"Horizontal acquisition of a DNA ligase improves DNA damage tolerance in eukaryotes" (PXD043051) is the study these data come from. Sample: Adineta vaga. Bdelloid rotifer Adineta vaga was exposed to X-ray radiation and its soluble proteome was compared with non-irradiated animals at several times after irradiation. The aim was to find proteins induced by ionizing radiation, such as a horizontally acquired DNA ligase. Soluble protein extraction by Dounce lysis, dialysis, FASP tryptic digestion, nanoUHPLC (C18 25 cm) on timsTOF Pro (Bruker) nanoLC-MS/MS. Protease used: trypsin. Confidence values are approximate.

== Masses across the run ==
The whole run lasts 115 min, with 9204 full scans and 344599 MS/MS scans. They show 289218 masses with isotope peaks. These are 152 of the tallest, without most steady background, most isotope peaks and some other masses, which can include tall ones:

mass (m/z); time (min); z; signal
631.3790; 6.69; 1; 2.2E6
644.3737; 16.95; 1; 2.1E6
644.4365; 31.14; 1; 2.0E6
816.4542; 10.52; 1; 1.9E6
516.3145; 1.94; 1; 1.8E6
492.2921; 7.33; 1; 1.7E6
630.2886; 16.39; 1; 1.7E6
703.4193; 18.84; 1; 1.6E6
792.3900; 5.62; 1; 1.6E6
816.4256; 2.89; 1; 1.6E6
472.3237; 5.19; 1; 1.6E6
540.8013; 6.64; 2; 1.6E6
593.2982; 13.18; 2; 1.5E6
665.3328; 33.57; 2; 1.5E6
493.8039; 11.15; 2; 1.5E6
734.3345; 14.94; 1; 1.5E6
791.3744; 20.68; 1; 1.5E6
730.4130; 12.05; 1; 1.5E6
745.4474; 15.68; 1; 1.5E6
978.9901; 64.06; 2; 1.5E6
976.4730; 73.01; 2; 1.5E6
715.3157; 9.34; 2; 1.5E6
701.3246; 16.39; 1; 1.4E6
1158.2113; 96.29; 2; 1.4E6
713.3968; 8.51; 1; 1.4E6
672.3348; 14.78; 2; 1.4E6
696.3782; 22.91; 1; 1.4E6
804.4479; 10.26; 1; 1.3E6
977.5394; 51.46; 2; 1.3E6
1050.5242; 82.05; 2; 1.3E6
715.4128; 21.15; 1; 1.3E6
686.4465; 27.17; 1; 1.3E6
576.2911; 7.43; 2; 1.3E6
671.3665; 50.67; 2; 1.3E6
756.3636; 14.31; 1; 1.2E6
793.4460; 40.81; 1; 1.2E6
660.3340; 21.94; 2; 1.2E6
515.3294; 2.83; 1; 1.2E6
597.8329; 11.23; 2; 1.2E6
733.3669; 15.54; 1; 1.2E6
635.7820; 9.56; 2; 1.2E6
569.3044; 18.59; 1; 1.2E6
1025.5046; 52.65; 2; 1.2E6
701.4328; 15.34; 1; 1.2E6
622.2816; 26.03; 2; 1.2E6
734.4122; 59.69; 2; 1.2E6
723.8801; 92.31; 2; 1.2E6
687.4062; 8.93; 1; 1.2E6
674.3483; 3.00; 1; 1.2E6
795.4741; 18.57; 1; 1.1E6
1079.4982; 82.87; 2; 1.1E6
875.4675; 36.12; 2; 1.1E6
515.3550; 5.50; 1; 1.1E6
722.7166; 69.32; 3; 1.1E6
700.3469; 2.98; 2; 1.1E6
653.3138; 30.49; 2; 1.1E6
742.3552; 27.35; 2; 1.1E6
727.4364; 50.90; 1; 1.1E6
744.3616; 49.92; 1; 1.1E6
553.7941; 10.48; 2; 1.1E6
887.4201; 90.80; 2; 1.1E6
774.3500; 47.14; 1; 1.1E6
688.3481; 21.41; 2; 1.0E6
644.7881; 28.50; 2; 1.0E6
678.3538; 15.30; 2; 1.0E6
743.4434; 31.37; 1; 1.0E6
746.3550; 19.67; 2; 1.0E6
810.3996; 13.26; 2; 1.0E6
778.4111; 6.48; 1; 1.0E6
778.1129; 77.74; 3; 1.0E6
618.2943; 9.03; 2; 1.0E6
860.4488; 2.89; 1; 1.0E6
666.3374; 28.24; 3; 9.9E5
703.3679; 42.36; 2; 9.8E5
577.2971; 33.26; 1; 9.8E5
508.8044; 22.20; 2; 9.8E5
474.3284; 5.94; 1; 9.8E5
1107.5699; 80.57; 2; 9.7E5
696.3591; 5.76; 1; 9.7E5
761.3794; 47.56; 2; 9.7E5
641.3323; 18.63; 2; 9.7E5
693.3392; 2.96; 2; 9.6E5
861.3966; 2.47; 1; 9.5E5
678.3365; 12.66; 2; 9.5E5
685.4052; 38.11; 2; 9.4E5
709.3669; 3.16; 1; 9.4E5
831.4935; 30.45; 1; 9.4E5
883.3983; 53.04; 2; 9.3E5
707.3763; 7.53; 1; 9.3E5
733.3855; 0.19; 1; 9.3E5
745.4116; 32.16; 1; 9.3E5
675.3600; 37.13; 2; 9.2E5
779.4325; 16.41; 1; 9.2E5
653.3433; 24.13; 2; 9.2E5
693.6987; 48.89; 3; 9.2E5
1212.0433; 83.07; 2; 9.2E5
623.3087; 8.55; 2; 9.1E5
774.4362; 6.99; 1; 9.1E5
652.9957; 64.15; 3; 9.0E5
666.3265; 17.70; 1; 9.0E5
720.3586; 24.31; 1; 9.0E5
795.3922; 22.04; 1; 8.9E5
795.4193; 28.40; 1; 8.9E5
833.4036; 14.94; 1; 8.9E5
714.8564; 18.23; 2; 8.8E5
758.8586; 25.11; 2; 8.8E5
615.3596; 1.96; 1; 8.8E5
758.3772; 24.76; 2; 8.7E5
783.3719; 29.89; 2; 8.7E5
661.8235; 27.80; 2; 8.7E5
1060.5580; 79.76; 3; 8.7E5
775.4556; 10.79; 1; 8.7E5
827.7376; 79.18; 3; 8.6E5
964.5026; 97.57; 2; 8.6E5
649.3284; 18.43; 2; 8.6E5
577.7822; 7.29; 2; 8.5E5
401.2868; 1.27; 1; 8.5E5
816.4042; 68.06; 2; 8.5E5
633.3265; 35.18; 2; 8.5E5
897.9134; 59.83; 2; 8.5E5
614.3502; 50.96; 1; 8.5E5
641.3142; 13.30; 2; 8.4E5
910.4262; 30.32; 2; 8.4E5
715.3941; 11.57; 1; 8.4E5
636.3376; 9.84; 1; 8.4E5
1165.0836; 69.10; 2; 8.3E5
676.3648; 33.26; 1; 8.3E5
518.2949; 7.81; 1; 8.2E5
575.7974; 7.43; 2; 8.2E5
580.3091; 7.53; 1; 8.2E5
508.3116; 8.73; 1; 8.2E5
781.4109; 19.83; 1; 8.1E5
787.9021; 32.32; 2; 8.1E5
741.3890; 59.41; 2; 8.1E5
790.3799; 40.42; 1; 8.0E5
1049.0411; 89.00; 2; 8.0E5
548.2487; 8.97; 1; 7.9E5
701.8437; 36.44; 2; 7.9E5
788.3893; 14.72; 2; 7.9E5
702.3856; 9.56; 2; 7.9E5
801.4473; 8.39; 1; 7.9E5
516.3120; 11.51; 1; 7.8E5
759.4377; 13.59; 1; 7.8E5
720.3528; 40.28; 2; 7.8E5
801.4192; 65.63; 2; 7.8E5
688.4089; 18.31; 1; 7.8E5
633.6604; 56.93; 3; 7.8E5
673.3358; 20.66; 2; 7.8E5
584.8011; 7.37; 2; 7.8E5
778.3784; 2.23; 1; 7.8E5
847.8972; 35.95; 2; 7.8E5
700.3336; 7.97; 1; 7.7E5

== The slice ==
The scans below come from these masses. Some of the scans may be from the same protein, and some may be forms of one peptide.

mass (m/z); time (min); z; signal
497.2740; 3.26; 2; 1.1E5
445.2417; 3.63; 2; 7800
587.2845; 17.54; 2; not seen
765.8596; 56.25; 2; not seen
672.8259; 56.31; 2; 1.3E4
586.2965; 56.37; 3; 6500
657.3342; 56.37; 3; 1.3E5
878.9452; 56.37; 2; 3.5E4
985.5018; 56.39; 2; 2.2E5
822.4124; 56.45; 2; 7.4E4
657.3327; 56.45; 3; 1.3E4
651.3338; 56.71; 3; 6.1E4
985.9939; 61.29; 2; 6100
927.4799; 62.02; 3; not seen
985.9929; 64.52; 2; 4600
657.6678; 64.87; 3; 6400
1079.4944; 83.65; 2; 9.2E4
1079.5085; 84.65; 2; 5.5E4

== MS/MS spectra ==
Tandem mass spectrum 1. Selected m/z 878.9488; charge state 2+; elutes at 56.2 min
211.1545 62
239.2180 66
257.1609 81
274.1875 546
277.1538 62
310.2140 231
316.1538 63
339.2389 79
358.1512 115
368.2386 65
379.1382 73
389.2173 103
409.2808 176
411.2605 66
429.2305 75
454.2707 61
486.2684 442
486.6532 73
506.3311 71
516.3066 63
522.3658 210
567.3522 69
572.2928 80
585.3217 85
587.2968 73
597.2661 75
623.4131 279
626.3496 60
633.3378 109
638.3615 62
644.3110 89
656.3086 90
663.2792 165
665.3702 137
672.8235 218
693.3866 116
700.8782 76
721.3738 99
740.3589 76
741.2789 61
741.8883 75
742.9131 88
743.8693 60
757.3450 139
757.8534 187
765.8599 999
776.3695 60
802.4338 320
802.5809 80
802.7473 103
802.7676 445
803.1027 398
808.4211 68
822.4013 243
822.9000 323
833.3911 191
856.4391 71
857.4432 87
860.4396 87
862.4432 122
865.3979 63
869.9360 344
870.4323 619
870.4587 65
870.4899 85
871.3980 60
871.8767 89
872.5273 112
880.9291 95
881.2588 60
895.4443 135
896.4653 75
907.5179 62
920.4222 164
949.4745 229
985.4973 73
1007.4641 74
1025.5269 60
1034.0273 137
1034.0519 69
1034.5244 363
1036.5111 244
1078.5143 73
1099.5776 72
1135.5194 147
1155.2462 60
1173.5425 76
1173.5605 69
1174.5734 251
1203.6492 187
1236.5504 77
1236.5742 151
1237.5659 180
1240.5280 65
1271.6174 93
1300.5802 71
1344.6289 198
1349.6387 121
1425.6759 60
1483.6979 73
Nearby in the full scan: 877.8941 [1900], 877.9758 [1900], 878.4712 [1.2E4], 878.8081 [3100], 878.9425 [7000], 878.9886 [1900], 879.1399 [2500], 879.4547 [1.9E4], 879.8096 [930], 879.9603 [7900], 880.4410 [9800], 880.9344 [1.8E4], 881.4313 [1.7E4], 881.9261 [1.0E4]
ID: IIWGNHSSTQFPDVR [99%]
Peak annotations: 765.8599 y13^2+, 870.4323 parent-17^2+, 274.1875 y2, 486.2684 y4, 869.9360 parent-18^2+, 822.9000 y14^2+ M+1, 1036.5111 y9, 822.4013 y14^2+, 949.4745 y8, 672.8235 y12^2+, 1344.6289 y12, 757.8534 y13-17^2+ M+1, 757.3450 y13-17^2+, 895.4443 b8, 862.4432 y7, 693.3866 a6, 358.1512 WGN internal, 633.3378 y5, 389.2173 y3, 721.3738 b6, 1271.6174 b11, 644.3110 y11^2+, 257.1609 y2-17, 1483.6979 b13, 1173.5605 y10, 808.4211 b7

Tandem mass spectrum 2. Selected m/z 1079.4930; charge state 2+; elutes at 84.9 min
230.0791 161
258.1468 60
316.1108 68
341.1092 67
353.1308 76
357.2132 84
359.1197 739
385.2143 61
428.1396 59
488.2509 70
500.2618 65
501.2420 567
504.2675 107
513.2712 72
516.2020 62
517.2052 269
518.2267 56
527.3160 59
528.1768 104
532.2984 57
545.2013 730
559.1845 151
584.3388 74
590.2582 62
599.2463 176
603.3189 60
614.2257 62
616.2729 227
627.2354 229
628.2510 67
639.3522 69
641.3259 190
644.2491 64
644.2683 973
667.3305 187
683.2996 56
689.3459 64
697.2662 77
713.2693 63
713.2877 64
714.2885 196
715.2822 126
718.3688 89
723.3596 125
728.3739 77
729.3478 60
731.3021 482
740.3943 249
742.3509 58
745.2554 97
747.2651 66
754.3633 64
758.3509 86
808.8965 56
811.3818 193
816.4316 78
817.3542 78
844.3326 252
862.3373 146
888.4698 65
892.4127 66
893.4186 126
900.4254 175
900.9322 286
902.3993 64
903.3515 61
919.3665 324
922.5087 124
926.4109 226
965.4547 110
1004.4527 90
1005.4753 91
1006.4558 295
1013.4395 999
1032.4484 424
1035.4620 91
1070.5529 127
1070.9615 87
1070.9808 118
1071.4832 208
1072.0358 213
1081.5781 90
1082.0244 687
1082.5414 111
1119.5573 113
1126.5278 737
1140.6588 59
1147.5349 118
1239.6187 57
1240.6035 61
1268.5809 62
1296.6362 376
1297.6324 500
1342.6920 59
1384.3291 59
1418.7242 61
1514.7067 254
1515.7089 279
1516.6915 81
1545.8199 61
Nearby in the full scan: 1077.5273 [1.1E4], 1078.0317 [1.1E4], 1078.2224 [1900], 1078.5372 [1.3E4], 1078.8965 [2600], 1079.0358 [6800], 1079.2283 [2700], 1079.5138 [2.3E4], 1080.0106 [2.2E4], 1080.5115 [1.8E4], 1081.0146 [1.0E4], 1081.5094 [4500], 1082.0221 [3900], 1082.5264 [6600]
ID: no peptide assigned

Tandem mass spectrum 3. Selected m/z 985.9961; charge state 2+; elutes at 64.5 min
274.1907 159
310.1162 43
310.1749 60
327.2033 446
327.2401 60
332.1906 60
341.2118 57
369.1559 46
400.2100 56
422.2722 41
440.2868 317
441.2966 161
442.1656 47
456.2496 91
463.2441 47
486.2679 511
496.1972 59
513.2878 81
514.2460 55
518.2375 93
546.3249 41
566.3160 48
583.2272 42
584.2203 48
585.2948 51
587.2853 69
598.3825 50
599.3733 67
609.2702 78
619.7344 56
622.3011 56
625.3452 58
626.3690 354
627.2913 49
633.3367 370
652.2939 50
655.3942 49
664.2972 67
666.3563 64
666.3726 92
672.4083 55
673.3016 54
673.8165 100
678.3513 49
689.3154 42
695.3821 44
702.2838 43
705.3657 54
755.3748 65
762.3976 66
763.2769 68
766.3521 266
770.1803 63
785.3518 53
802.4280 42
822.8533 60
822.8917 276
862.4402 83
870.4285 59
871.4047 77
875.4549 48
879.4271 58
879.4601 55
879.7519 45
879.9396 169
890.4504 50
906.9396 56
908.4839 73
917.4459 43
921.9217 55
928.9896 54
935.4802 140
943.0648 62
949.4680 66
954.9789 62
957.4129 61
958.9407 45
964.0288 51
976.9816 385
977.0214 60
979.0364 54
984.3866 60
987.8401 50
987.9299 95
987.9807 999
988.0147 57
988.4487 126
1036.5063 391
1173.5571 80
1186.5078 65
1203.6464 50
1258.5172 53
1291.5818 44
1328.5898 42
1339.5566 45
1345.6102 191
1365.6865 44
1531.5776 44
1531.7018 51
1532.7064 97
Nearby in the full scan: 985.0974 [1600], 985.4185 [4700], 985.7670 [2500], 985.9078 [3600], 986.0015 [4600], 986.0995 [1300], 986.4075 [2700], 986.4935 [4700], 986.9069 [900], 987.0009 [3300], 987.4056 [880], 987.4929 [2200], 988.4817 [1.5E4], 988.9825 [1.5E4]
Against scan 1, this peptide measures about 214.09 Da heavier. Shared peaks include scan 1's y2, y4, y5, y7, y8, y9 and y10. Moved by the same mass: scan 1's b6 to 935.4802 (b8 here).
ID: NVIIWGN(deam)HSSTQFPDVR [98%]
Peak annotations: 486.2679 y4, 327.2033 b3, 1036.5063 y9, 976.9816 parent-18^2+, 633.3367 y5, 626.3690 b5, 440.2868 b4, 822.8917 y14^2+, 766.3521 y13^2+, 1345.6102 y12, 274.1907 y2, 935.4802 b8, 862.4402 y7, 1173.5571 y10, 587.2853 y10^2+, 664.2972 y12-18^2+, 949.4680 y8, 666.3563 b6-17, 310.1749 b3-17, 496.1972 WGN(deam)H internal, 870.4285 y15-18^2+, 879.4271 y15^2+, 673.3016 y12^2+, 1531.7018 y13, 310.1162 GN(deam)H internal, 1328.5898 y12-17, 422.2722 b4-18

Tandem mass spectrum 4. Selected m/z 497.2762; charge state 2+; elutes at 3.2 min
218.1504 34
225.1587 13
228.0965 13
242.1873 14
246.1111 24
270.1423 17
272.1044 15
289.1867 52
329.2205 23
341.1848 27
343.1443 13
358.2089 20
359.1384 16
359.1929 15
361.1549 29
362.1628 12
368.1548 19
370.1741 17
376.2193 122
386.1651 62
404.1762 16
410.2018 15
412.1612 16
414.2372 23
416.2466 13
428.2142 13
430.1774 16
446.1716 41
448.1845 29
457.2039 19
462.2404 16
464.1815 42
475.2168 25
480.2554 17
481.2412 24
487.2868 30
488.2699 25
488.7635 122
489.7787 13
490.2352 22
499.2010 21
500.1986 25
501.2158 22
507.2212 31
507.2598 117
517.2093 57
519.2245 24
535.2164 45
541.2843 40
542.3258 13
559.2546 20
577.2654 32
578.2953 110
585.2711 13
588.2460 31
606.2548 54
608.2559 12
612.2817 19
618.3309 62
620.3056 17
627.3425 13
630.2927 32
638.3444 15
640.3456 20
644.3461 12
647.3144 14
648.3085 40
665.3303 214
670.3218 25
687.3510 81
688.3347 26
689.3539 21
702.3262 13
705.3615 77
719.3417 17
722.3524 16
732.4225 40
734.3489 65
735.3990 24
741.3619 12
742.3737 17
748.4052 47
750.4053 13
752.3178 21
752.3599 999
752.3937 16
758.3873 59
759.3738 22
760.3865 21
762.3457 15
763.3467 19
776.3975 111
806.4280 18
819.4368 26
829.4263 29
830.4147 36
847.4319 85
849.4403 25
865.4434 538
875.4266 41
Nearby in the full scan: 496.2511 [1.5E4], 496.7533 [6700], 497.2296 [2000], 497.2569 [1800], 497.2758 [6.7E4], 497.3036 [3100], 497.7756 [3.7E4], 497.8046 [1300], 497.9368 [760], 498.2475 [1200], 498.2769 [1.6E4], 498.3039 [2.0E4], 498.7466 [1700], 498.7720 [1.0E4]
ID: KLSSAMSAAK [99%]
Peak annotations: 752.3599 y8, 865.4434 y9, 665.3303 y7, 488.7635 parent-17^2+, 376.2193 y4, 507.2598 y5, 776.3975 b8, 578.2953 y6, 847.4319 b9, 687.3510 b7-18, 705.3615 b7, 734.3489 y8-18, 618.3309 b6, 758.3873 b8-18, 289.1867 y3, 748.4052 a8, 648.3085 y7-17, 830.4147 b9-17, 218.1504 y2, 487.2868 b5, 829.4263 b9-18, 361.1549 AMSA internal, 688.3347 b7-17, 819.4368 a9, 488.2699 parent-18^2+, 329.2205 b3, 759.3738 b8-17, 490.2352 y5-17, 358.2089 y4-18, 359.1929 y4-17, 242.1873 b2, 647.3144 y7-18, 225.1587 b2-17, 416.2466 b4

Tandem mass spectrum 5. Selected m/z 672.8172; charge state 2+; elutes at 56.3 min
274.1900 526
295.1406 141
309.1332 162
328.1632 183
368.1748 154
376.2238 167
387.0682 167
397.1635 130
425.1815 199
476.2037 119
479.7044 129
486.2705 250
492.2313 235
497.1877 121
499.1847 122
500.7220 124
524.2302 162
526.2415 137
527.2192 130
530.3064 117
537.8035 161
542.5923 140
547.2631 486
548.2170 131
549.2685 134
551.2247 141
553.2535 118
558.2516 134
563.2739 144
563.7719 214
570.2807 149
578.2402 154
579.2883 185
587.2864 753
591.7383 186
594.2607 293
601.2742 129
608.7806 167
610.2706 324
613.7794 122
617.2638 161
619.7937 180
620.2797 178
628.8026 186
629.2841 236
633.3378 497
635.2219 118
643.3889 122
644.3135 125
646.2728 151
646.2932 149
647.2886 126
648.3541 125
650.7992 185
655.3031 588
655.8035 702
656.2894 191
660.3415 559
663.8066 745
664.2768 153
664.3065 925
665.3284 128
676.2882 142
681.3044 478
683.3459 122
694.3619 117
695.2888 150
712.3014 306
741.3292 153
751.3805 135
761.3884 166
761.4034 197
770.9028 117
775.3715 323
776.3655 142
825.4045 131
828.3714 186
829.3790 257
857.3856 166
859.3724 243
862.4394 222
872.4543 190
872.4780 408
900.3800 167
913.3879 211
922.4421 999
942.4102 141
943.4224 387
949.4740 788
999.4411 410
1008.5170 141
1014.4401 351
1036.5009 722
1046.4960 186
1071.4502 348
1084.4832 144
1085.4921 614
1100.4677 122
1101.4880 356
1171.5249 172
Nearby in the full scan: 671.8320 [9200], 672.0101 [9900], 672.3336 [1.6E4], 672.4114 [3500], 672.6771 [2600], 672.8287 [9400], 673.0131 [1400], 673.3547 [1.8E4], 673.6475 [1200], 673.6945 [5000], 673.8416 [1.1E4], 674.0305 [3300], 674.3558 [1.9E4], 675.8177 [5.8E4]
Relative to scan 1, this peptide measures about 412.26 Da lighter. Shared peaks include scan 1's y2, y4, y5, y7, y8, y9 and y11^2+. Moved by the same mass: scan 1's b11 to 859.3724 (b8 here), b13 to 1071.4502 (b10 here).
ID: GNHSSTQFPDVR [99%]
Peak annotations: 664.3065 parent-17^2+, 949.4740 y8, 587.2864 y10^2+, 663.8066 parent-18^2+, 1036.5009 y9, 274.1900 y2, 633.3378 y5, 1071.4502 b10, 712.3014 b7, 486.2705 y4, 859.3724 b8, 862.4394 y7, 761.3884 y6, 309.1332 b3, 527.2192 b10-18^2+, 644.3135 y11^2+

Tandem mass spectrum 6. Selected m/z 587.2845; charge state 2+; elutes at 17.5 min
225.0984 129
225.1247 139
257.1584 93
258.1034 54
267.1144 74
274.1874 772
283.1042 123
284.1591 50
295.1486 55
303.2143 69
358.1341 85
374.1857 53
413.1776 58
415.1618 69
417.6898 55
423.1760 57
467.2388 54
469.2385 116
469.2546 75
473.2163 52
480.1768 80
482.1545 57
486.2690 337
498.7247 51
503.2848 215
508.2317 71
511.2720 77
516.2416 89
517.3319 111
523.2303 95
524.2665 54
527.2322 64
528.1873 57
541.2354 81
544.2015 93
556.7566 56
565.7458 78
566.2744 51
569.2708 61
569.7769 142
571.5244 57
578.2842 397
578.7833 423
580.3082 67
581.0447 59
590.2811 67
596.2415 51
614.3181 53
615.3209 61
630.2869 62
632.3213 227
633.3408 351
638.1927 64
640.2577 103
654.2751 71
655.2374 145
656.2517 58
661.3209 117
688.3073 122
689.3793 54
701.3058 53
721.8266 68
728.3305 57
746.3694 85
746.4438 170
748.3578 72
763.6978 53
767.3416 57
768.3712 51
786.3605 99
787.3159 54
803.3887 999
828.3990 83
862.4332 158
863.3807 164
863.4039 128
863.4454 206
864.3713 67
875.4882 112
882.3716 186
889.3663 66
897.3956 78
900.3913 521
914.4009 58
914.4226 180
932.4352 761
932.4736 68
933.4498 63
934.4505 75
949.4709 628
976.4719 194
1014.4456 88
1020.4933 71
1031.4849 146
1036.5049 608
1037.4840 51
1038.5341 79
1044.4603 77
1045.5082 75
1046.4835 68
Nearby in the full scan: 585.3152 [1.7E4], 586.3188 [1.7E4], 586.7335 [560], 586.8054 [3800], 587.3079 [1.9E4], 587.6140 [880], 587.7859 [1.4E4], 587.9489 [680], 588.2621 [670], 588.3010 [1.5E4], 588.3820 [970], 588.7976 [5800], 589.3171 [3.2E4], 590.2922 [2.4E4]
Compared with scan 5, the neutral mass is about 171.07 Da lighter. Recurring here: scan 5's y2, y4, y5, y7, y8 and y9. Moved by the same mass: that scan's b7 to 541.2354 (b5 here), b8 to 688.3073 (b6 here), b10 to 900.3913 (b8 here).
ID: HSSTQFPDVR [99%]
Peak annotations: 274.1874 y2, 932.4352 y8-17, 949.4709 y8, 1036.5049 y9, 900.3913 b8, 578.7833 parent-17^2+, 578.2842 parent-18^2+, 633.3408 y5, 486.2690 y4, 882.3716 b8-18, 862.4332 y7, 225.0984 b2, 688.3073 b6, 469.2385 y4-17, 523.2303 b5-18, 257.1584 y2-17, 541.2354 b5, 615.3209 y5-18, 413.1776 b4, 767.3416 b7-18

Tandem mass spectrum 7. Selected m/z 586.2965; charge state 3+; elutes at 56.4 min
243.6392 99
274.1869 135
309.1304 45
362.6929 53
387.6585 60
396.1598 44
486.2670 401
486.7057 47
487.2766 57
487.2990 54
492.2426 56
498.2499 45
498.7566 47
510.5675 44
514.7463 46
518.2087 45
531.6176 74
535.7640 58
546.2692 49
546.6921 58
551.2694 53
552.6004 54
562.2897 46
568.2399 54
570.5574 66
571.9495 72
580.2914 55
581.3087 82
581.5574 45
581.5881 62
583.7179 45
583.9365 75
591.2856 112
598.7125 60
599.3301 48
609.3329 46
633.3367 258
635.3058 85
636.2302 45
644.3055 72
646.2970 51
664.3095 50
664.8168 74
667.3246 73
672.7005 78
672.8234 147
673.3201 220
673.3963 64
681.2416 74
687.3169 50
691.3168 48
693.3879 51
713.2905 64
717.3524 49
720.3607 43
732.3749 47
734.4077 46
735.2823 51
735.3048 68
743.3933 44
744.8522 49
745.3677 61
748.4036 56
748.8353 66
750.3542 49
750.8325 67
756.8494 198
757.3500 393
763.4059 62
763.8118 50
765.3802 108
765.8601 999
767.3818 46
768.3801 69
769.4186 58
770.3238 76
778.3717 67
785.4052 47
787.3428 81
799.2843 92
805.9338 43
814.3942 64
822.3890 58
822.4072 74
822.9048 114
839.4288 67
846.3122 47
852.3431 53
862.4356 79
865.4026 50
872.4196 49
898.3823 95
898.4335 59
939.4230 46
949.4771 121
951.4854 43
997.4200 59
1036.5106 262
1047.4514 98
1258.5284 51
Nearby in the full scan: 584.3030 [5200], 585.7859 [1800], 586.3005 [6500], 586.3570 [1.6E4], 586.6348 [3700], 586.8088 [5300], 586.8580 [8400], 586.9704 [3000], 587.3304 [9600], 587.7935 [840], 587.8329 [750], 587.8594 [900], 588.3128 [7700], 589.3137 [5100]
Same neutral mass as scan 1, in a different charge state and at about the same time. The peaks in common include scan 1's y5, y7, y8, y9, y11^2+, y12^2+, y13^2+ and y14^2+.
ID: IIWGNHSSTQFPDVR [99%]
Peak annotations: 765.8601 y13^2+, 486.2670 y4, 757.3500 y13-17^2+, 1036.5106 y9, 633.3367 y5, 673.3201 y12^2+ M+1, 756.8494 y13-18^2+, 672.8234 y12^2+, 274.1869 y2, 949.4771 y8, 822.9048 y14^2+ M+1, 243.6392 y4^2+, 635.3058 y11-18^2+, 862.4356 y7, 664.8168 y12-17^2+ M+1, 822.4072 y14^2+, 644.3055 y11^2+, 580.2914 parent-18^3+, 664.3095 y12-17^2+, 498.7566 b9^2+, 309.1304 GNH internal, 743.3933 y6-18

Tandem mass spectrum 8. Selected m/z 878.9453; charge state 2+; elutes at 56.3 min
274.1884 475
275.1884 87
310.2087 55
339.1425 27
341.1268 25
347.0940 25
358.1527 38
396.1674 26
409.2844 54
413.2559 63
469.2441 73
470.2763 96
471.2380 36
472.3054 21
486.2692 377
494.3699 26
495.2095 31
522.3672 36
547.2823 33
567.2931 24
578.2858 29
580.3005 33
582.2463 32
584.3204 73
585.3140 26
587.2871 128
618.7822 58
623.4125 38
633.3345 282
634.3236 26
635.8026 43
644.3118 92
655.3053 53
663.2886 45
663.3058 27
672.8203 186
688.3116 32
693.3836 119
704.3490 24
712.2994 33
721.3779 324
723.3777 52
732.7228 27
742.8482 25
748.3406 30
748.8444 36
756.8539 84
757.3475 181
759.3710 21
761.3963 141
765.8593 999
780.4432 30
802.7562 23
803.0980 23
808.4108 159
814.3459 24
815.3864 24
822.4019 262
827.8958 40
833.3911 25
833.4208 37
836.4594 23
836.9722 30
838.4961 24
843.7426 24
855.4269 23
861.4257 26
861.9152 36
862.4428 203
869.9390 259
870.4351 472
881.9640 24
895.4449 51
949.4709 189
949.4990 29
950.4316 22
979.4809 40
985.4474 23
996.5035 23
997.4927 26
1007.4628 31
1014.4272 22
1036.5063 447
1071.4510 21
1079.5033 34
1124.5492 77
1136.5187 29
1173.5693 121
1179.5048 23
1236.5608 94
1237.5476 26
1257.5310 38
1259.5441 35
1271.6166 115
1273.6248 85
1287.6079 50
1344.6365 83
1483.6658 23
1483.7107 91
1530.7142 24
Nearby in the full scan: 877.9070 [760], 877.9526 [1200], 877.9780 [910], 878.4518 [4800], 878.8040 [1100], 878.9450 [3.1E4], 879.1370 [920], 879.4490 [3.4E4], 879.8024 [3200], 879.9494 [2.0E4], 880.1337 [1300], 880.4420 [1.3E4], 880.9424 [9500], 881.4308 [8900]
Same precursor as scan 1 and at about the same time. Recurring here: that scan's y8, y9, y10, y11^2+, y12, y12^2+, y13^2+ and y14^2+.
ID: IIWGNHSSTQFPDVR [99%]
Peak annotations: 765.8593 y13^2+, 274.1884 y2, 870.4351 parent-17^2+, 1036.5063 y9, 486.2692 y4, 721.3779 b6, 633.3345 y5, 822.4019 y14^2+, 869.9390 parent-18^2+, 862.4428 y7, 949.4709 y8, 672.8203 y12^2+, 757.3475 y13-17^2+, 808.4108 b7, 761.3963 y6, 587.2871 y10^2+, 1173.5693 y10, 693.3836 a6, 1271.6166 b11, 470.2763 b4, 644.3118 y11^2+, 1483.7107 b13, 756.8539 y13-18^2+, 1344.6365 y12, 1124.5492 b10, 469.2441 y4-17, 584.3204 b5, 413.2559 b3, 895.4449 b8, 1287.6079 y11, 635.8026 y11-17^2+, 358.1527 WGN internal, 471.2380 IWGN internal, 495.2095 WGNH internal, 578.2858 y10-18^2+, 339.1425 NHS internal, 704.3490 b6-17, 567.2931 b5-17, 1530.7142 y13

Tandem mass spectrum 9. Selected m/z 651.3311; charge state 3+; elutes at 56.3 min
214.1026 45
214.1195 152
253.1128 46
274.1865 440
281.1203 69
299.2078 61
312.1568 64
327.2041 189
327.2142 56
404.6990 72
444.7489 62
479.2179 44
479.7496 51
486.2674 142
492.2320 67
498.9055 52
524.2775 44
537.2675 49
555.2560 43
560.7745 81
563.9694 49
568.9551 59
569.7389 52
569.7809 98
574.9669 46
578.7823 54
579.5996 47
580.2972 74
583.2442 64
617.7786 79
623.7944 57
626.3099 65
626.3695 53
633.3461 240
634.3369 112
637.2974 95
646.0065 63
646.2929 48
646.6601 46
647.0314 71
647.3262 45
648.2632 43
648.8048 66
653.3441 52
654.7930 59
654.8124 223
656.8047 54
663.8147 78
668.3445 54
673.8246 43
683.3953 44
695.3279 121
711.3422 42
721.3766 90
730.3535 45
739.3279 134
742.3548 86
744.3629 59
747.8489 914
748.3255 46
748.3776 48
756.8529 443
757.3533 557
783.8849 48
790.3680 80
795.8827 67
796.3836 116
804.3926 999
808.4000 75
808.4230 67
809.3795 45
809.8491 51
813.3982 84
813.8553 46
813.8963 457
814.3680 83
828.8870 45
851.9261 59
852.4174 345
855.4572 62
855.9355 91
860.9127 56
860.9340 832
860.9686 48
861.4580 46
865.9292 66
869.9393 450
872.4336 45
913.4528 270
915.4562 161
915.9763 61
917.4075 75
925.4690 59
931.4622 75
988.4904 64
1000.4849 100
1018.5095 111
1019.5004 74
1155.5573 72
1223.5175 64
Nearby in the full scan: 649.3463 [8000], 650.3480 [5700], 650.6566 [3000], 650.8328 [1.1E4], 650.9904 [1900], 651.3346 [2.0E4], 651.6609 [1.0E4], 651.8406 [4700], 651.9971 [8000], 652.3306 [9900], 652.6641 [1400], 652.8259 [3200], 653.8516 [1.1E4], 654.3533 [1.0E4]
ID: NVIIWGNHSST(-h2o)QFPDVR [50%]; alternatively NVIIWGNHSS(-h2o)TQFPDVR [35%]
Positional isomers that this scan does not fully resolve.
Peak annotations (first sequence): 804.3926 y14-18^2+, 747.8489 y13-18^2+, 860.9340 y15-18^2+, 757.3533 y13^2+ M+1, 869.9393 y15^2+, 756.8529 y13^2+, 274.1865 y2, 913.4528 y8-18, 633.3461 y5, 654.8124 y12-18^2+, 327.2041 b3, 214.1195 b2, 486.2674 y4, 1018.5095 y9, 1000.4849 y9-18, 813.3982 y14^2+, 663.8147 y12^2+, 931.4622 y8, 580.2972 y15^3+, 1155.5573 y10, 312.1568 PDV internal, 299.2078 a3, 744.3629 y6-17, 626.3695 b5, 683.3953 b6

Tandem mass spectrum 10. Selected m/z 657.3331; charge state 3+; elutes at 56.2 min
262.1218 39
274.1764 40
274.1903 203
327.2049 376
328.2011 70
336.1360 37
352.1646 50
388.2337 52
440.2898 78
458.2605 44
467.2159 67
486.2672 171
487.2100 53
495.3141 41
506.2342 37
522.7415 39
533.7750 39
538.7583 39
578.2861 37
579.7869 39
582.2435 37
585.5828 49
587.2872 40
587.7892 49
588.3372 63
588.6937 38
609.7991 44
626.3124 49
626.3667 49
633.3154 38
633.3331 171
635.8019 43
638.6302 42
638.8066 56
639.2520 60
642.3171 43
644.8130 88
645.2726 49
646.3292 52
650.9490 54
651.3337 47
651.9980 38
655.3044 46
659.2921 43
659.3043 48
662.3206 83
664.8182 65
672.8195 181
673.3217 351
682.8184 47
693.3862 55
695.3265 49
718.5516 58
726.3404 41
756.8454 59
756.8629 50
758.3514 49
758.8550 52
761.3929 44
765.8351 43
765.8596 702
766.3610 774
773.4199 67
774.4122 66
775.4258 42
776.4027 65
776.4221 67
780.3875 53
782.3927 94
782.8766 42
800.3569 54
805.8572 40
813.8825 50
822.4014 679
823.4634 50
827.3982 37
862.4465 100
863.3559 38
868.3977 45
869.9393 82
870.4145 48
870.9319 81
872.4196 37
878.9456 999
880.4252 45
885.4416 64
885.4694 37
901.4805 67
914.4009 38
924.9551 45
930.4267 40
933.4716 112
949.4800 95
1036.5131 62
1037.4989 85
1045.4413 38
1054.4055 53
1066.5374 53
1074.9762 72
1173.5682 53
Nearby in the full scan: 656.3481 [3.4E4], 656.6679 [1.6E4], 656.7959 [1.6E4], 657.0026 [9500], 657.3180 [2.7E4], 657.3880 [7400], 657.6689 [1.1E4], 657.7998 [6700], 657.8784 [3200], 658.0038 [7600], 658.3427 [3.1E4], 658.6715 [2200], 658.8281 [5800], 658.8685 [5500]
Against scan 3, the neutral mass is about 1.00 Da lighter. The peaks in common include scan 3's y2, y4, y5, y7, y8, y9, y10 and y10^2+. Moved by the same mass, divided by the ion's charge: scan 3's y13^2+ to 765.8596, y14^2+ to 822.4014, y15^2+ to 878.9456.
ID: NVIIWGNHSSTQFPDVR [99%]
Peak annotations: 878.9456 y15^2+, 766.3610 y13^2+ M+1, 765.8596 y13^2+, 822.4014 y14^2+, 327.2049 b3, 274.1903 y2, 672.8195 y12^2+, 486.2672 y4, 633.3331 y5, 862.4465 y7, 949.4800 y8, 782.3927 b14-18^2+, 869.9393 y15-18^2+, 440.2898 b4, 1036.5131 y9, 756.8454 y13-18^2+, 1173.5682 y10, 813.8825 y14-17^2+, 587.7892 y10^2+ M+1, 626.3667 b5, 651.3337 parent-18^3+, 761.3929 y6, 635.8019 y11-17^2+, 782.8766 b14-17^2+, 587.2872 y10^2+, 578.2861 y10-18^2+

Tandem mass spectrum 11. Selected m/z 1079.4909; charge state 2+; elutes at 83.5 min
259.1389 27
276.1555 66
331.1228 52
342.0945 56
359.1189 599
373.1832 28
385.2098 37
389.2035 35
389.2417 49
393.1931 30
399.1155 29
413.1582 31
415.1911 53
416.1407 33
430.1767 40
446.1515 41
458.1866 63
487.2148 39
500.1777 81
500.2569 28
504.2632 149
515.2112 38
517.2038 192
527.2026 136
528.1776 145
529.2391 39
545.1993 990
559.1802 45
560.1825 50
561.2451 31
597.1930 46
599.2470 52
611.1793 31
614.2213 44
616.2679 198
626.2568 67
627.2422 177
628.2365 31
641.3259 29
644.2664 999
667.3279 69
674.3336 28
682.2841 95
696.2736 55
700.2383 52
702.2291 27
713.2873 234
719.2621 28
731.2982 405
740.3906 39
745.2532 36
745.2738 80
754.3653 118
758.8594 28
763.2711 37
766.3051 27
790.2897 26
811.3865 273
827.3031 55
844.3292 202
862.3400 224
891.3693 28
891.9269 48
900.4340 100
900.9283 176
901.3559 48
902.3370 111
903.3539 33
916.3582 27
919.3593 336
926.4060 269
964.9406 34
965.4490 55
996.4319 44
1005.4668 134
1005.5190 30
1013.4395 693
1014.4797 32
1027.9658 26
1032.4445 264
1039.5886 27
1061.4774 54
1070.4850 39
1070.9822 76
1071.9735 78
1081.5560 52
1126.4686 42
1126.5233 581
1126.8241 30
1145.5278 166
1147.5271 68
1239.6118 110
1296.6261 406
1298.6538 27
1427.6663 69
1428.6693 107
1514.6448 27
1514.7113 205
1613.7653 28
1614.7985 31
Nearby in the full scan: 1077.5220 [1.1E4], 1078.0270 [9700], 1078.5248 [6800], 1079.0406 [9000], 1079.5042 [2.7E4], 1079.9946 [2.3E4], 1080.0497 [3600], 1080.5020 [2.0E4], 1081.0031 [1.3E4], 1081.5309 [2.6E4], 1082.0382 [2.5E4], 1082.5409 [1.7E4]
ID: none found

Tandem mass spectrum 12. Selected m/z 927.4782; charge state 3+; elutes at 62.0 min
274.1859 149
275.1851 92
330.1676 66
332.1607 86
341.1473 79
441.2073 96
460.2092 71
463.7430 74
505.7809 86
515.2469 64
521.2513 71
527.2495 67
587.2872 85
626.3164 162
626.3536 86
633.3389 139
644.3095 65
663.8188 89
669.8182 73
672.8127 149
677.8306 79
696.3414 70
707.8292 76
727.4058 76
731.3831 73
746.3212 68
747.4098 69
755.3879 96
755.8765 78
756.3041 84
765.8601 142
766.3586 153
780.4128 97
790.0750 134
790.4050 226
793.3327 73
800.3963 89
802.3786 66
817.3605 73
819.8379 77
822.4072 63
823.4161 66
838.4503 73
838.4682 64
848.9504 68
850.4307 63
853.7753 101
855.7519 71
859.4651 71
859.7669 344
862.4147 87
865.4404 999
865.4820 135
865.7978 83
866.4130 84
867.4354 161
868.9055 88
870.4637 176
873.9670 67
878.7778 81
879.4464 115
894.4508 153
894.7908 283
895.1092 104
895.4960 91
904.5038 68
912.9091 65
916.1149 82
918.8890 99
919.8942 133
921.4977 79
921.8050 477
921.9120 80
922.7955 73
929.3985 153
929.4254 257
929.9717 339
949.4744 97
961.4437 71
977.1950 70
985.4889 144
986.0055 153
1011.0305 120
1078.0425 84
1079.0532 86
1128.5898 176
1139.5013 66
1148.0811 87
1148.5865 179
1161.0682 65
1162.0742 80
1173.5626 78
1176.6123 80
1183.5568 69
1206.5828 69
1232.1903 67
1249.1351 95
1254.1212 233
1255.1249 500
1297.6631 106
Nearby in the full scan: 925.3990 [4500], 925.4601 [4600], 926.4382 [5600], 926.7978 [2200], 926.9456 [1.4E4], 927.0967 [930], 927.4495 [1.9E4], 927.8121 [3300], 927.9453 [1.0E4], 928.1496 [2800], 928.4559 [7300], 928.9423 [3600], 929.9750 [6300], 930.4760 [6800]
Against scan 10, this peptide measures about 810.44 Da heavier. Shared peaks include that scan's y2, y5, y8, y10, y10^2+, y12^2+, y13^2+ and y14^2+.
ID: VSPENVK(cam)NVIIWGNHSSTQFPDVR [70%]
Peak annotations: 865.4404 y22^3+, 921.8050 parent-17^3+, 894.7908 y23^3+ M+1, 1254.1212 b22^2+, 1148.5865 b20^2+ M+1, 626.3164 b6, 766.3586 y13^2+ M+1, 894.4508 y23^3+, 274.1859 y2, 672.8127 y12^2+, 765.8601 y13^2+, 633.3389 y5, 1297.6631 y22^2+, 949.4744 y8, 1249.1351 y21^2+, 663.8188 y12-18^2+, 1148.0811 b20^2+, 587.2872 y10^2+, 341.1473 PEN internal, 1173.5626 y10, 747.4098 b13^2+, 527.2495 b5, 644.3095 y11^2+, 822.4072 y14^2+

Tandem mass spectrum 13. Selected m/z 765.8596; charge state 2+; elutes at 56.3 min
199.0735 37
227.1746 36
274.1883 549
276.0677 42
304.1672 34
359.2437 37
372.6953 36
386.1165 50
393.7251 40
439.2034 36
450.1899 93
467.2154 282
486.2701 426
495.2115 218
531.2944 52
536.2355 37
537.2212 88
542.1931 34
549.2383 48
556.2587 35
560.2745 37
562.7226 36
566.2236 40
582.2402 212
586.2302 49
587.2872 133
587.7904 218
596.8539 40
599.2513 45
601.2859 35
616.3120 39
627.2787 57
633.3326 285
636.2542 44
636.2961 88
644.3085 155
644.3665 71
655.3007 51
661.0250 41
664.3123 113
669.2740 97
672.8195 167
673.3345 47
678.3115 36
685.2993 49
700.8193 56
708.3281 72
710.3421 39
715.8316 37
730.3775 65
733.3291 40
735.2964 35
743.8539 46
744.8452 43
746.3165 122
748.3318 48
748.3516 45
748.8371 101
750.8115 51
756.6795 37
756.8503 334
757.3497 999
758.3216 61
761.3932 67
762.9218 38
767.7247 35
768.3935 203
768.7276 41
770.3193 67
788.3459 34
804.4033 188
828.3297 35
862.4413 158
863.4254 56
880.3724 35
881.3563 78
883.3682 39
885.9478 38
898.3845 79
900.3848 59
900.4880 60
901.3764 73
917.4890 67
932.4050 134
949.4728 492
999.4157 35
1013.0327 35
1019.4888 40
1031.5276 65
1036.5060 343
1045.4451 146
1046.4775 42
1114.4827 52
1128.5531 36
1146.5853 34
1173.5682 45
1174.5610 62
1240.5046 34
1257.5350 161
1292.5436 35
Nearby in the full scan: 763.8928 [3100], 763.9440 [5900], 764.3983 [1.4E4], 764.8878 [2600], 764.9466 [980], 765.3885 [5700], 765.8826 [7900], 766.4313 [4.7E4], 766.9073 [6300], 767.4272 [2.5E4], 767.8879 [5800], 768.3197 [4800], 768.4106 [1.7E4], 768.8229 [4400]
Relative to scan 5, the neutral mass is about 186.08 Da heavier. Recurring here: that scan's y4, y5, y6, y7, y8, y9, y10^2+ and y11^2+. Shifted by that mass: that scan's b3 to 495.2115 (b4 here), b7 to 898.3845 (b8 here), b8 to 1045.4451 (b9 here), b10 to 1257.5350 (b11 here).
ID: WGNHSSTQFPDVR [99%]
Peak annotations: 757.3497 parent-17^2+, 274.1883 y2, 949.4728 y8, 486.2701 y4, 1036.5060 y9, 756.8503 parent-18^2+, 633.3326 y5, 467.2154 a4, 495.2115 b4, 582.2402 b5, 672.8195 y12^2+, 1257.5350 b11, 862.4413 y7, 644.3085 y11^2+, 1045.4451 b9, 587.2872 y10^2+, 664.3123 y12-17^2+, 669.2740 b6, 898.3845 b8, 881.3563 b8-17, 761.3932 y6, 770.3193 b7, 1173.5682 y10, 1019.4888 y9-17, 616.3120 y5-17, 880.3724 b8-18, 1240.5046 b11-17

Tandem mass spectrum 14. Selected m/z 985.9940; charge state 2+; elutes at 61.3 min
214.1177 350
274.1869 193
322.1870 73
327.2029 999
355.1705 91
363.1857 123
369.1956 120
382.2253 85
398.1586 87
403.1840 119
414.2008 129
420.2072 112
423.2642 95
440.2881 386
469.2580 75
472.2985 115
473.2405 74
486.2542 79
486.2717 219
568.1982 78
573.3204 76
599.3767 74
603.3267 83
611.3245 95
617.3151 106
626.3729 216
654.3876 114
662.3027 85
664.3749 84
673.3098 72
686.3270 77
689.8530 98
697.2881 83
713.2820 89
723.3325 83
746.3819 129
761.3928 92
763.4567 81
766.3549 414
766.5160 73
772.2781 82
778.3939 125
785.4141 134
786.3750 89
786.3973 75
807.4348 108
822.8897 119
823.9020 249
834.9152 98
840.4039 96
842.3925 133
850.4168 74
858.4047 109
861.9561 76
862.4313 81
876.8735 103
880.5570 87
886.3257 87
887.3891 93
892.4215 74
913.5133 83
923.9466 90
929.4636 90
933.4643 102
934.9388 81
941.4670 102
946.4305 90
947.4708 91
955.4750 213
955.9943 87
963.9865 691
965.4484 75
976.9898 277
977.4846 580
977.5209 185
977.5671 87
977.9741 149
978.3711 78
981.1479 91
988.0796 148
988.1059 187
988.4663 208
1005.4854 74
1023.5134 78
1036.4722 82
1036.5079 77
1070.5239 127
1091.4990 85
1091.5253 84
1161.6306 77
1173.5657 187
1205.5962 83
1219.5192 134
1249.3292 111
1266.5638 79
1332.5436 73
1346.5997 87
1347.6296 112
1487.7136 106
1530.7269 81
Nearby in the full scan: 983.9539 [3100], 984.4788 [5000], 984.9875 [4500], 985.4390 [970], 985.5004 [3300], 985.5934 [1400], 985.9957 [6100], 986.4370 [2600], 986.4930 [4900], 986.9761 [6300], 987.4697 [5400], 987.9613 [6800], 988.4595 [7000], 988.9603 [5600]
The same precursor as scan 3, but 3 min earlier. Recurring here: scan 3's y2, y4, y7, y9, y10, y12^2+, y13^2+ and y14^2+.
ID: NVIIWGN(deam)HSSTQFPDVR [98%]
Peak annotations: 327.2029 b3, 977.4846 parent-17^2+, 766.3549 y13^2+, 440.2881 b4, 214.1177 b2, 976.9898 parent-18^2+, 486.2717 y4, 626.3729 b5, 274.1869 y2, 1173.5657 y10, 822.8897 y14^2+, 840.4039 b15-18^2+, 423.2642 b4-17, 761.3928 y6, 1091.5253 b10-18, 862.4313 y7, 1036.5079 y9, 1005.4854 b9-17, 673.3098 y12^2+

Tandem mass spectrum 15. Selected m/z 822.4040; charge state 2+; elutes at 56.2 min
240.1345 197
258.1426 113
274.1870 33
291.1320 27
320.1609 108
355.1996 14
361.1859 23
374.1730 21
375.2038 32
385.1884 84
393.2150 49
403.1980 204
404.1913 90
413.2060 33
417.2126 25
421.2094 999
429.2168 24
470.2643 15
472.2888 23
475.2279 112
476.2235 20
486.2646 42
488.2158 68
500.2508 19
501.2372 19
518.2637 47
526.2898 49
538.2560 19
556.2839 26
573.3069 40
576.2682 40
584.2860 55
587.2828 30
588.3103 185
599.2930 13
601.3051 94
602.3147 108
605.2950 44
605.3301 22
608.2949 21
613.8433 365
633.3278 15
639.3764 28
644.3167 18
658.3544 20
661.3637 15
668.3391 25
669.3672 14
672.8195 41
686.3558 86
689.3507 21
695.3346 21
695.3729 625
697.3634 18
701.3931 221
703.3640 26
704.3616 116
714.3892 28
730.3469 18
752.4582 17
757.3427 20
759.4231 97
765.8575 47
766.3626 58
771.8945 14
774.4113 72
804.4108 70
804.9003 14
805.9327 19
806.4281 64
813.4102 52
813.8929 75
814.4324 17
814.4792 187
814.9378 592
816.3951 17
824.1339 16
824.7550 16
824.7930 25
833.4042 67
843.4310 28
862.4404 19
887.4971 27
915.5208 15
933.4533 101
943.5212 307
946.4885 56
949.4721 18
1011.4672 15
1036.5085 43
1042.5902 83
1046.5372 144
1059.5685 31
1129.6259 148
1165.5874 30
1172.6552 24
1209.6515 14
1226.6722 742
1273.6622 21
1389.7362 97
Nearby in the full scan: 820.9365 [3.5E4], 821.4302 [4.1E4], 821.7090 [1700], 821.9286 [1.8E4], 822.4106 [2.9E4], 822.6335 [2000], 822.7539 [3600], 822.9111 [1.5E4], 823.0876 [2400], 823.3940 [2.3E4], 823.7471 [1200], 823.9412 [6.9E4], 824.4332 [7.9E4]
Compared with scan 7, this peptide measures about 113.07 Da lighter. Shared peaks include that scan's y4, y5, y7, y8, y9, y11^2+, y12^2+ and y13^2+.
ID: IWGNHSSTQFPDVR [90%]
Peak annotations: 813.8929 parent-17^2+, 766.3626 y13^2+ M+1, 813.4102 parent-18^2+, 765.8575 y13^2+, 1036.5085 y9, 486.2646 y4, 672.8195 y12^2+, 274.1870 y2, 587.2828 y10^2+, 695.3346 b6, 608.2949 b5, 757.3427 y13-17^2+, 862.4404 y7, 644.3167 y11^2+, 949.4721 y8, 633.3278 y5, 1011.4672 b9

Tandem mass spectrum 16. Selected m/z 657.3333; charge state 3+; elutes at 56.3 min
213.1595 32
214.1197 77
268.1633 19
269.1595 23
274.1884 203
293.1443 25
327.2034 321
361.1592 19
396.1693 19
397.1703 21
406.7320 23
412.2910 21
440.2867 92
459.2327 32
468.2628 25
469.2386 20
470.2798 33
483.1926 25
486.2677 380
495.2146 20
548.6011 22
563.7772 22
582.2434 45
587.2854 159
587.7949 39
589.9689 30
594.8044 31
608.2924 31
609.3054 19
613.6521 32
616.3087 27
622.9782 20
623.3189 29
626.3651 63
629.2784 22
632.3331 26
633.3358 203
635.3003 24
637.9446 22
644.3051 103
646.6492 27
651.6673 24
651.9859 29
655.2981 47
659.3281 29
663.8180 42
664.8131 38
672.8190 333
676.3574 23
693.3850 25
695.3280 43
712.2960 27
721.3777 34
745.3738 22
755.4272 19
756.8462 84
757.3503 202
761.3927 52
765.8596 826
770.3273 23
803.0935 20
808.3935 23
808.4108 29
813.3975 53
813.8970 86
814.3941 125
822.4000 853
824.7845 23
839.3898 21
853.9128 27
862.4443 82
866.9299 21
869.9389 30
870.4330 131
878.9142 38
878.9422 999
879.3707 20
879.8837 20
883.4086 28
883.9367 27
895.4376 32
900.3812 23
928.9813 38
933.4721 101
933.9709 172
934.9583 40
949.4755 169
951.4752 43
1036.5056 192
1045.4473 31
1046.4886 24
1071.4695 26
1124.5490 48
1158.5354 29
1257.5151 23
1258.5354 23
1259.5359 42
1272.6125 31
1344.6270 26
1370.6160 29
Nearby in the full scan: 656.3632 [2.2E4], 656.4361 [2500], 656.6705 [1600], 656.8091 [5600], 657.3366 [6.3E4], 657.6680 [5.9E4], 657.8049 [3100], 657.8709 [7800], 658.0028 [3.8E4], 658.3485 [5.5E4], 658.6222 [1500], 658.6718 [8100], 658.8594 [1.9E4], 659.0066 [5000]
The same precursor as scan 10 and at about the same time. Shared peaks include scan 10's y7, y8, y9, y10^2+, y12^2+, y13^2+, y14^2+ and y15^2+.
ID: NVIIWGNHSSTQFPDVR [99%]
Peak annotations: 878.9422 y15^2+, 822.4000 y14^2+, 765.8596 y13^2+, 486.2677 y4, 672.8190 y12^2+, 327.2034 b3, 633.3358 y5, 274.1884 y2, 757.3503 y13-17^2+, 1036.5056 y9, 949.4755 y8, 587.2854 y10^2+, 870.4330 y15-17^2+, 814.3941 y14-18^2+ M+2, 644.3051 y11^2+, 440.2867 b4, 813.8970 y14-18^2+ M+1, 756.8462 y13-18^2+, 862.4443 y7, 214.1197 b2, 626.3651 b5, 813.3975 y14-18^2+, 761.3927 y6, 663.8180 y12-18^2+, 470.2798 IIWG internal, 459.2327 b8-17^2+, 213.1595 VI internal, 869.9389 y15-18^2+, 616.3087 y5-17, 1344.6270 y12, 635.3003 y11-18^2+, 548.6011 y14^3+, 412.2910 a4, 469.2386 y4-17

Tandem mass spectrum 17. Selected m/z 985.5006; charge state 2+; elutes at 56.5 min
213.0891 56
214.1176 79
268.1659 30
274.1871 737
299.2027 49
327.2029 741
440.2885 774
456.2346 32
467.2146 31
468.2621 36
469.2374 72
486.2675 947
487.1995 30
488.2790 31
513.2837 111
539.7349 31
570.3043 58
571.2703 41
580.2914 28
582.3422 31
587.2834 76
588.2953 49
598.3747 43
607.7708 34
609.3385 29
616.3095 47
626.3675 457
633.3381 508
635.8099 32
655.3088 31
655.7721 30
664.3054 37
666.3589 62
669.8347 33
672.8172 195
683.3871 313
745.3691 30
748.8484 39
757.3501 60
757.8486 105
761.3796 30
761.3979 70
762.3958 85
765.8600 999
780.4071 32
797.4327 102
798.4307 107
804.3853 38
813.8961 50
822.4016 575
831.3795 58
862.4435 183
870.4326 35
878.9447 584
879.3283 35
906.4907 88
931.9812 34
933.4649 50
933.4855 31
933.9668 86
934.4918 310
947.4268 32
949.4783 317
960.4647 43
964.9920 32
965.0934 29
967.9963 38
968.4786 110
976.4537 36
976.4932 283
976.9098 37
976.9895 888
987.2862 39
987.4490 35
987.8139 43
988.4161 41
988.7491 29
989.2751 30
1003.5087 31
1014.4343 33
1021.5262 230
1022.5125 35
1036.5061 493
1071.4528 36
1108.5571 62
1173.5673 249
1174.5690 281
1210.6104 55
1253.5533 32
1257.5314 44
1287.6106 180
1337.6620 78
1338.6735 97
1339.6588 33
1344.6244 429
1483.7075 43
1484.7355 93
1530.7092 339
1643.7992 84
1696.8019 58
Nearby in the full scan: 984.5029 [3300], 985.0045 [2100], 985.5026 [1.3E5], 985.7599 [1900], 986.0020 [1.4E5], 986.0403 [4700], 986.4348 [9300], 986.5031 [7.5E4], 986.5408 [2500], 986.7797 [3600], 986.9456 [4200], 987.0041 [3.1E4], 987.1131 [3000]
Same neutral mass as scan 16, at another charge and at about the same time. Shared peaks include scan 16's y8, y9, y10^2+, y12, y12^2+, y13^2+, y14^2+ and y15^2+.
ID: NVIIWGNHSSTQFPDVR [99%]
Peak annotations: 765.8600 y13^2+, 486.2675 y4, 976.9895 parent-17^2+, 440.2885 b4, 327.2029 b3, 274.1871 y2, 878.9447 y15^2+, 822.4016 y14^2+, 633.3381 y5, 1036.5061 y9, 626.3675 b5, 1344.6244 y12, 1530.7092 y13, 949.4783 y8, 683.3871 b6, 934.4918 b8, 976.4932 parent-18^2+, 1174.5690 y10 M+1, 1173.5673 y10, 1021.5262 b9, 672.8172 y12^2+, 862.4435 y7, 1287.6106 y11, 757.8486 y13-17^2+ M+1, 797.4327 b7, 1338.6735 b12 M+1, 1484.7355 b13, 906.4907 a8, 1643.7992 y14, 214.1176 b2, 1337.6620 b12, 587.2834 y10^2+, 469.2374 y4-17, 761.3979 y6, 1108.5571 b10, 666.3589 b6-17, 757.3501 y13-17^2+, 1696.8019 b15, 213.0891 PD internal, 813.8961 y14-17^2+, 616.3095 y5-17, 598.3747 a5, 664.3054 y12-17^2+, 468.2621 y4-18, 870.4326 y15-17^2+, 780.4071 b7-17, 1003.5087 b9-18, 609.3385 b5-17

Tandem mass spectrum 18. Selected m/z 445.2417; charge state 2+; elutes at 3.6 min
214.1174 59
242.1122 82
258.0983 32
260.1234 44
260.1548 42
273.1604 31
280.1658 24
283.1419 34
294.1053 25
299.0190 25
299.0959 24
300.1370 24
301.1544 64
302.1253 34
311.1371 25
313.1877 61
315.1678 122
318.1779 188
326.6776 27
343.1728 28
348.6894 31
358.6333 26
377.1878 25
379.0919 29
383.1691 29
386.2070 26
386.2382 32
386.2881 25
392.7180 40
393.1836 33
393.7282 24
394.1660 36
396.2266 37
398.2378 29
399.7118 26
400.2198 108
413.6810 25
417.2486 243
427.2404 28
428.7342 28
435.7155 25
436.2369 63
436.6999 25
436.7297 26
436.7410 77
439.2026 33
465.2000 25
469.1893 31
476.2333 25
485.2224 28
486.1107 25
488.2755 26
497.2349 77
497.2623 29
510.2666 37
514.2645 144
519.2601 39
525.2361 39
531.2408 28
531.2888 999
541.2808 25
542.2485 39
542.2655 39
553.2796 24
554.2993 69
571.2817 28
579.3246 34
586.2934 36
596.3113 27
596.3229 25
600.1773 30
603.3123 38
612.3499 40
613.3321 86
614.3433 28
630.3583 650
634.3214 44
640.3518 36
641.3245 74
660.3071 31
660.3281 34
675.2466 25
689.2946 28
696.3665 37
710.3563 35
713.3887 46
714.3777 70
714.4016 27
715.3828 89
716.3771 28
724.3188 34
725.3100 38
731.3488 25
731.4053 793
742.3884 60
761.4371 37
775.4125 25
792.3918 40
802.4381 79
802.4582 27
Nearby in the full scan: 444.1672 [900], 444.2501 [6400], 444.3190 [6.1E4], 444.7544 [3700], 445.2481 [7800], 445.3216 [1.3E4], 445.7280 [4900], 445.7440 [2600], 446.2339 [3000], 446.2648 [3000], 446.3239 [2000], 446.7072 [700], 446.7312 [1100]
ID: SATVNVNGK [99%]
Peak annotations: 531.2888 y5, 731.4053 y7, 630.3583 y6, 417.2486 y4, 318.1779 y3, 514.2645 y5-17, 315.1678 TVN internal, 400.2198 y4-17, 613.3321 y6-17, 242.1122 b3-18, 802.4381 y8, 714.3777 y7-17, 554.2993 b6-18, 301.1544 y3-17, 436.2369 parent-18^2+, 313.1877 VNV internal, 214.1174 VN internal, 713.3887 y7-18, 260.1234 b3, 392.7180 y8-18^2+, 386.2070 ATVN internal, 436.7297 parent-17^2+

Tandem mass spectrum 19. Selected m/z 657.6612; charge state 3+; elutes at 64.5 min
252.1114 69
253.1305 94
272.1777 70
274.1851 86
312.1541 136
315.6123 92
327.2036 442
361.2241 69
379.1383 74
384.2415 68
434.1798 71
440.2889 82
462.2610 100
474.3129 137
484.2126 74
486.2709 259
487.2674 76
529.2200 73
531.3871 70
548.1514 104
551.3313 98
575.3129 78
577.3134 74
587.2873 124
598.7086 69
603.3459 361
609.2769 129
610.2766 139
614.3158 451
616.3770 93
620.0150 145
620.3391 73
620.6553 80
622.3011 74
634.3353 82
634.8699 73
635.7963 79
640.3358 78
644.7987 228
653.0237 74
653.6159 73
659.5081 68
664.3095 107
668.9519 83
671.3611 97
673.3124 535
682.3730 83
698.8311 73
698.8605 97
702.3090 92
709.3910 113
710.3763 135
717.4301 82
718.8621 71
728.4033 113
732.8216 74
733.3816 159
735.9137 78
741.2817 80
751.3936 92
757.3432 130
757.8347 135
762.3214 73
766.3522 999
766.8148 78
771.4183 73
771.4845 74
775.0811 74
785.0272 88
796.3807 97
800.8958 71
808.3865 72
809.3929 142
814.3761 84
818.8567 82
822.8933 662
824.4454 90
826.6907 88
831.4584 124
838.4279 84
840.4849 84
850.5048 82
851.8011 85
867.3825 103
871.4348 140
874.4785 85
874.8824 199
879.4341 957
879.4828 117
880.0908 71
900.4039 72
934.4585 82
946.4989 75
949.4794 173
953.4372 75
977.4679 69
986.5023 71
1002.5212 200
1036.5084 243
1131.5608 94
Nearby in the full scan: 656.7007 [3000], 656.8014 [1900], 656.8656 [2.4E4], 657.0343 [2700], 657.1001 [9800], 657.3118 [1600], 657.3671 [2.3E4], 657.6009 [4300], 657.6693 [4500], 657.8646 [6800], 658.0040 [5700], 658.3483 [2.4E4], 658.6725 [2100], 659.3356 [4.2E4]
Same neutral mass as scan 14, at another charge, but 3 min later. Recurring here: that scan's b3, b4, y2, y4, y9, y12^2+, y13^2+ and y14^2+.
ID: NVIIWGN(deam)HSSTQFPDVR [98%]
Peak annotations: 766.3522 y13^2+, 879.4341 y15^2+, 822.8933 y14^2+, 673.3124 y12^2+, 327.2036 b3, 486.2709 y4, 1036.5084 y9, 644.7987 y11^2+, 949.4794 y8, 312.1541 PDV internal, 757.8347 y13-17^2+, 757.3432 y13-18^2+, 587.2873 y10^2+, 664.3095 y12-18^2+, 274.1851 y2, 814.3761 y14-17^2+, 440.2889 b4, 635.7963 y11-18^2+

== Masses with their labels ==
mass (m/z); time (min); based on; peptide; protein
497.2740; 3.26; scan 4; KLSSAMSAAK; Malate dehydrogenase (A0A814JJV1)
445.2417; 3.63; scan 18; SATVNVNGK; Malate dehydrogenase (A0A814JJV1)
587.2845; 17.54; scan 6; HSSTQFPDVR; Malate dehydrogenase (A0A814JJV1)
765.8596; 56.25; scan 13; WGNHSSTQFPDVR; Malate dehydrogenase (A0A814JJV1)
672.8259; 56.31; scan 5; GNHSSTQFPDVR; Malate dehydrogenase (A0A814JJV1)
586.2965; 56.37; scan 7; IIWGNHSSTQFPDVR; Malate dehydrogenase (A0A814JJV1)
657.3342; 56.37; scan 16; NVIIWGNHSSTQFPDVR; Malate dehydrogenase (A0A814JJV1)
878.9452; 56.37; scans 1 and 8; IIWGNHSSTQFPDVR; Malate dehydrogenase (A0A814JJV1)
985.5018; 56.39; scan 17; NVIIWGNHSSTQFPDVR; Malate dehydrogenase (A0A814JJV1)
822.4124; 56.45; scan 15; IWGNHSSTQFPDVR; Malate dehydrogenase (A0A814JJV1)
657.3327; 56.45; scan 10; NVIIWGNHSSTQFPDVR; Malate dehydrogenase (A0A814JJV1)
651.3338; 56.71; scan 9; NVIIWGNHSST(-h2o)QFPDVR (site uncertain); Malate dehydrogenase (A0A814JJV1)
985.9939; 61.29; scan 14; NVIIWGN(deam)HSSTQFPDVR; Malate dehydrogenase (A0A814JJV1)
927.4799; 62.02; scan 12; VSPENVK(cam)NVIIWGNHSSTQFPDVR (uncertain); Malate dehydrogenase (A0A814JJV1), if the peptide is right
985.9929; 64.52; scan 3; NVIIWGN(deam)HSSTQFPDVR; Malate dehydrogenase (A0A814JJV1)
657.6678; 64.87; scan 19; NVIIWGN(deam)HSSTQFPDVR; Malate dehydrogenase (A0A814JJV1)
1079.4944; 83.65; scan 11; no label; -
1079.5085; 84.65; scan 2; no label; -

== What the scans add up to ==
- Scans 1, 3, 4, 5, 6, 7, 8, 9, 10, 13, 14, 15, 16, 17, 18 and 19: 8 peptides of Malate dehydrogenase (EDS130_LOCUS16806, A0A814JJV1, Adineta ricciae). These scans cover residues 185-210 and 244-253 of its 338 residues. Scan 12 may belong here too.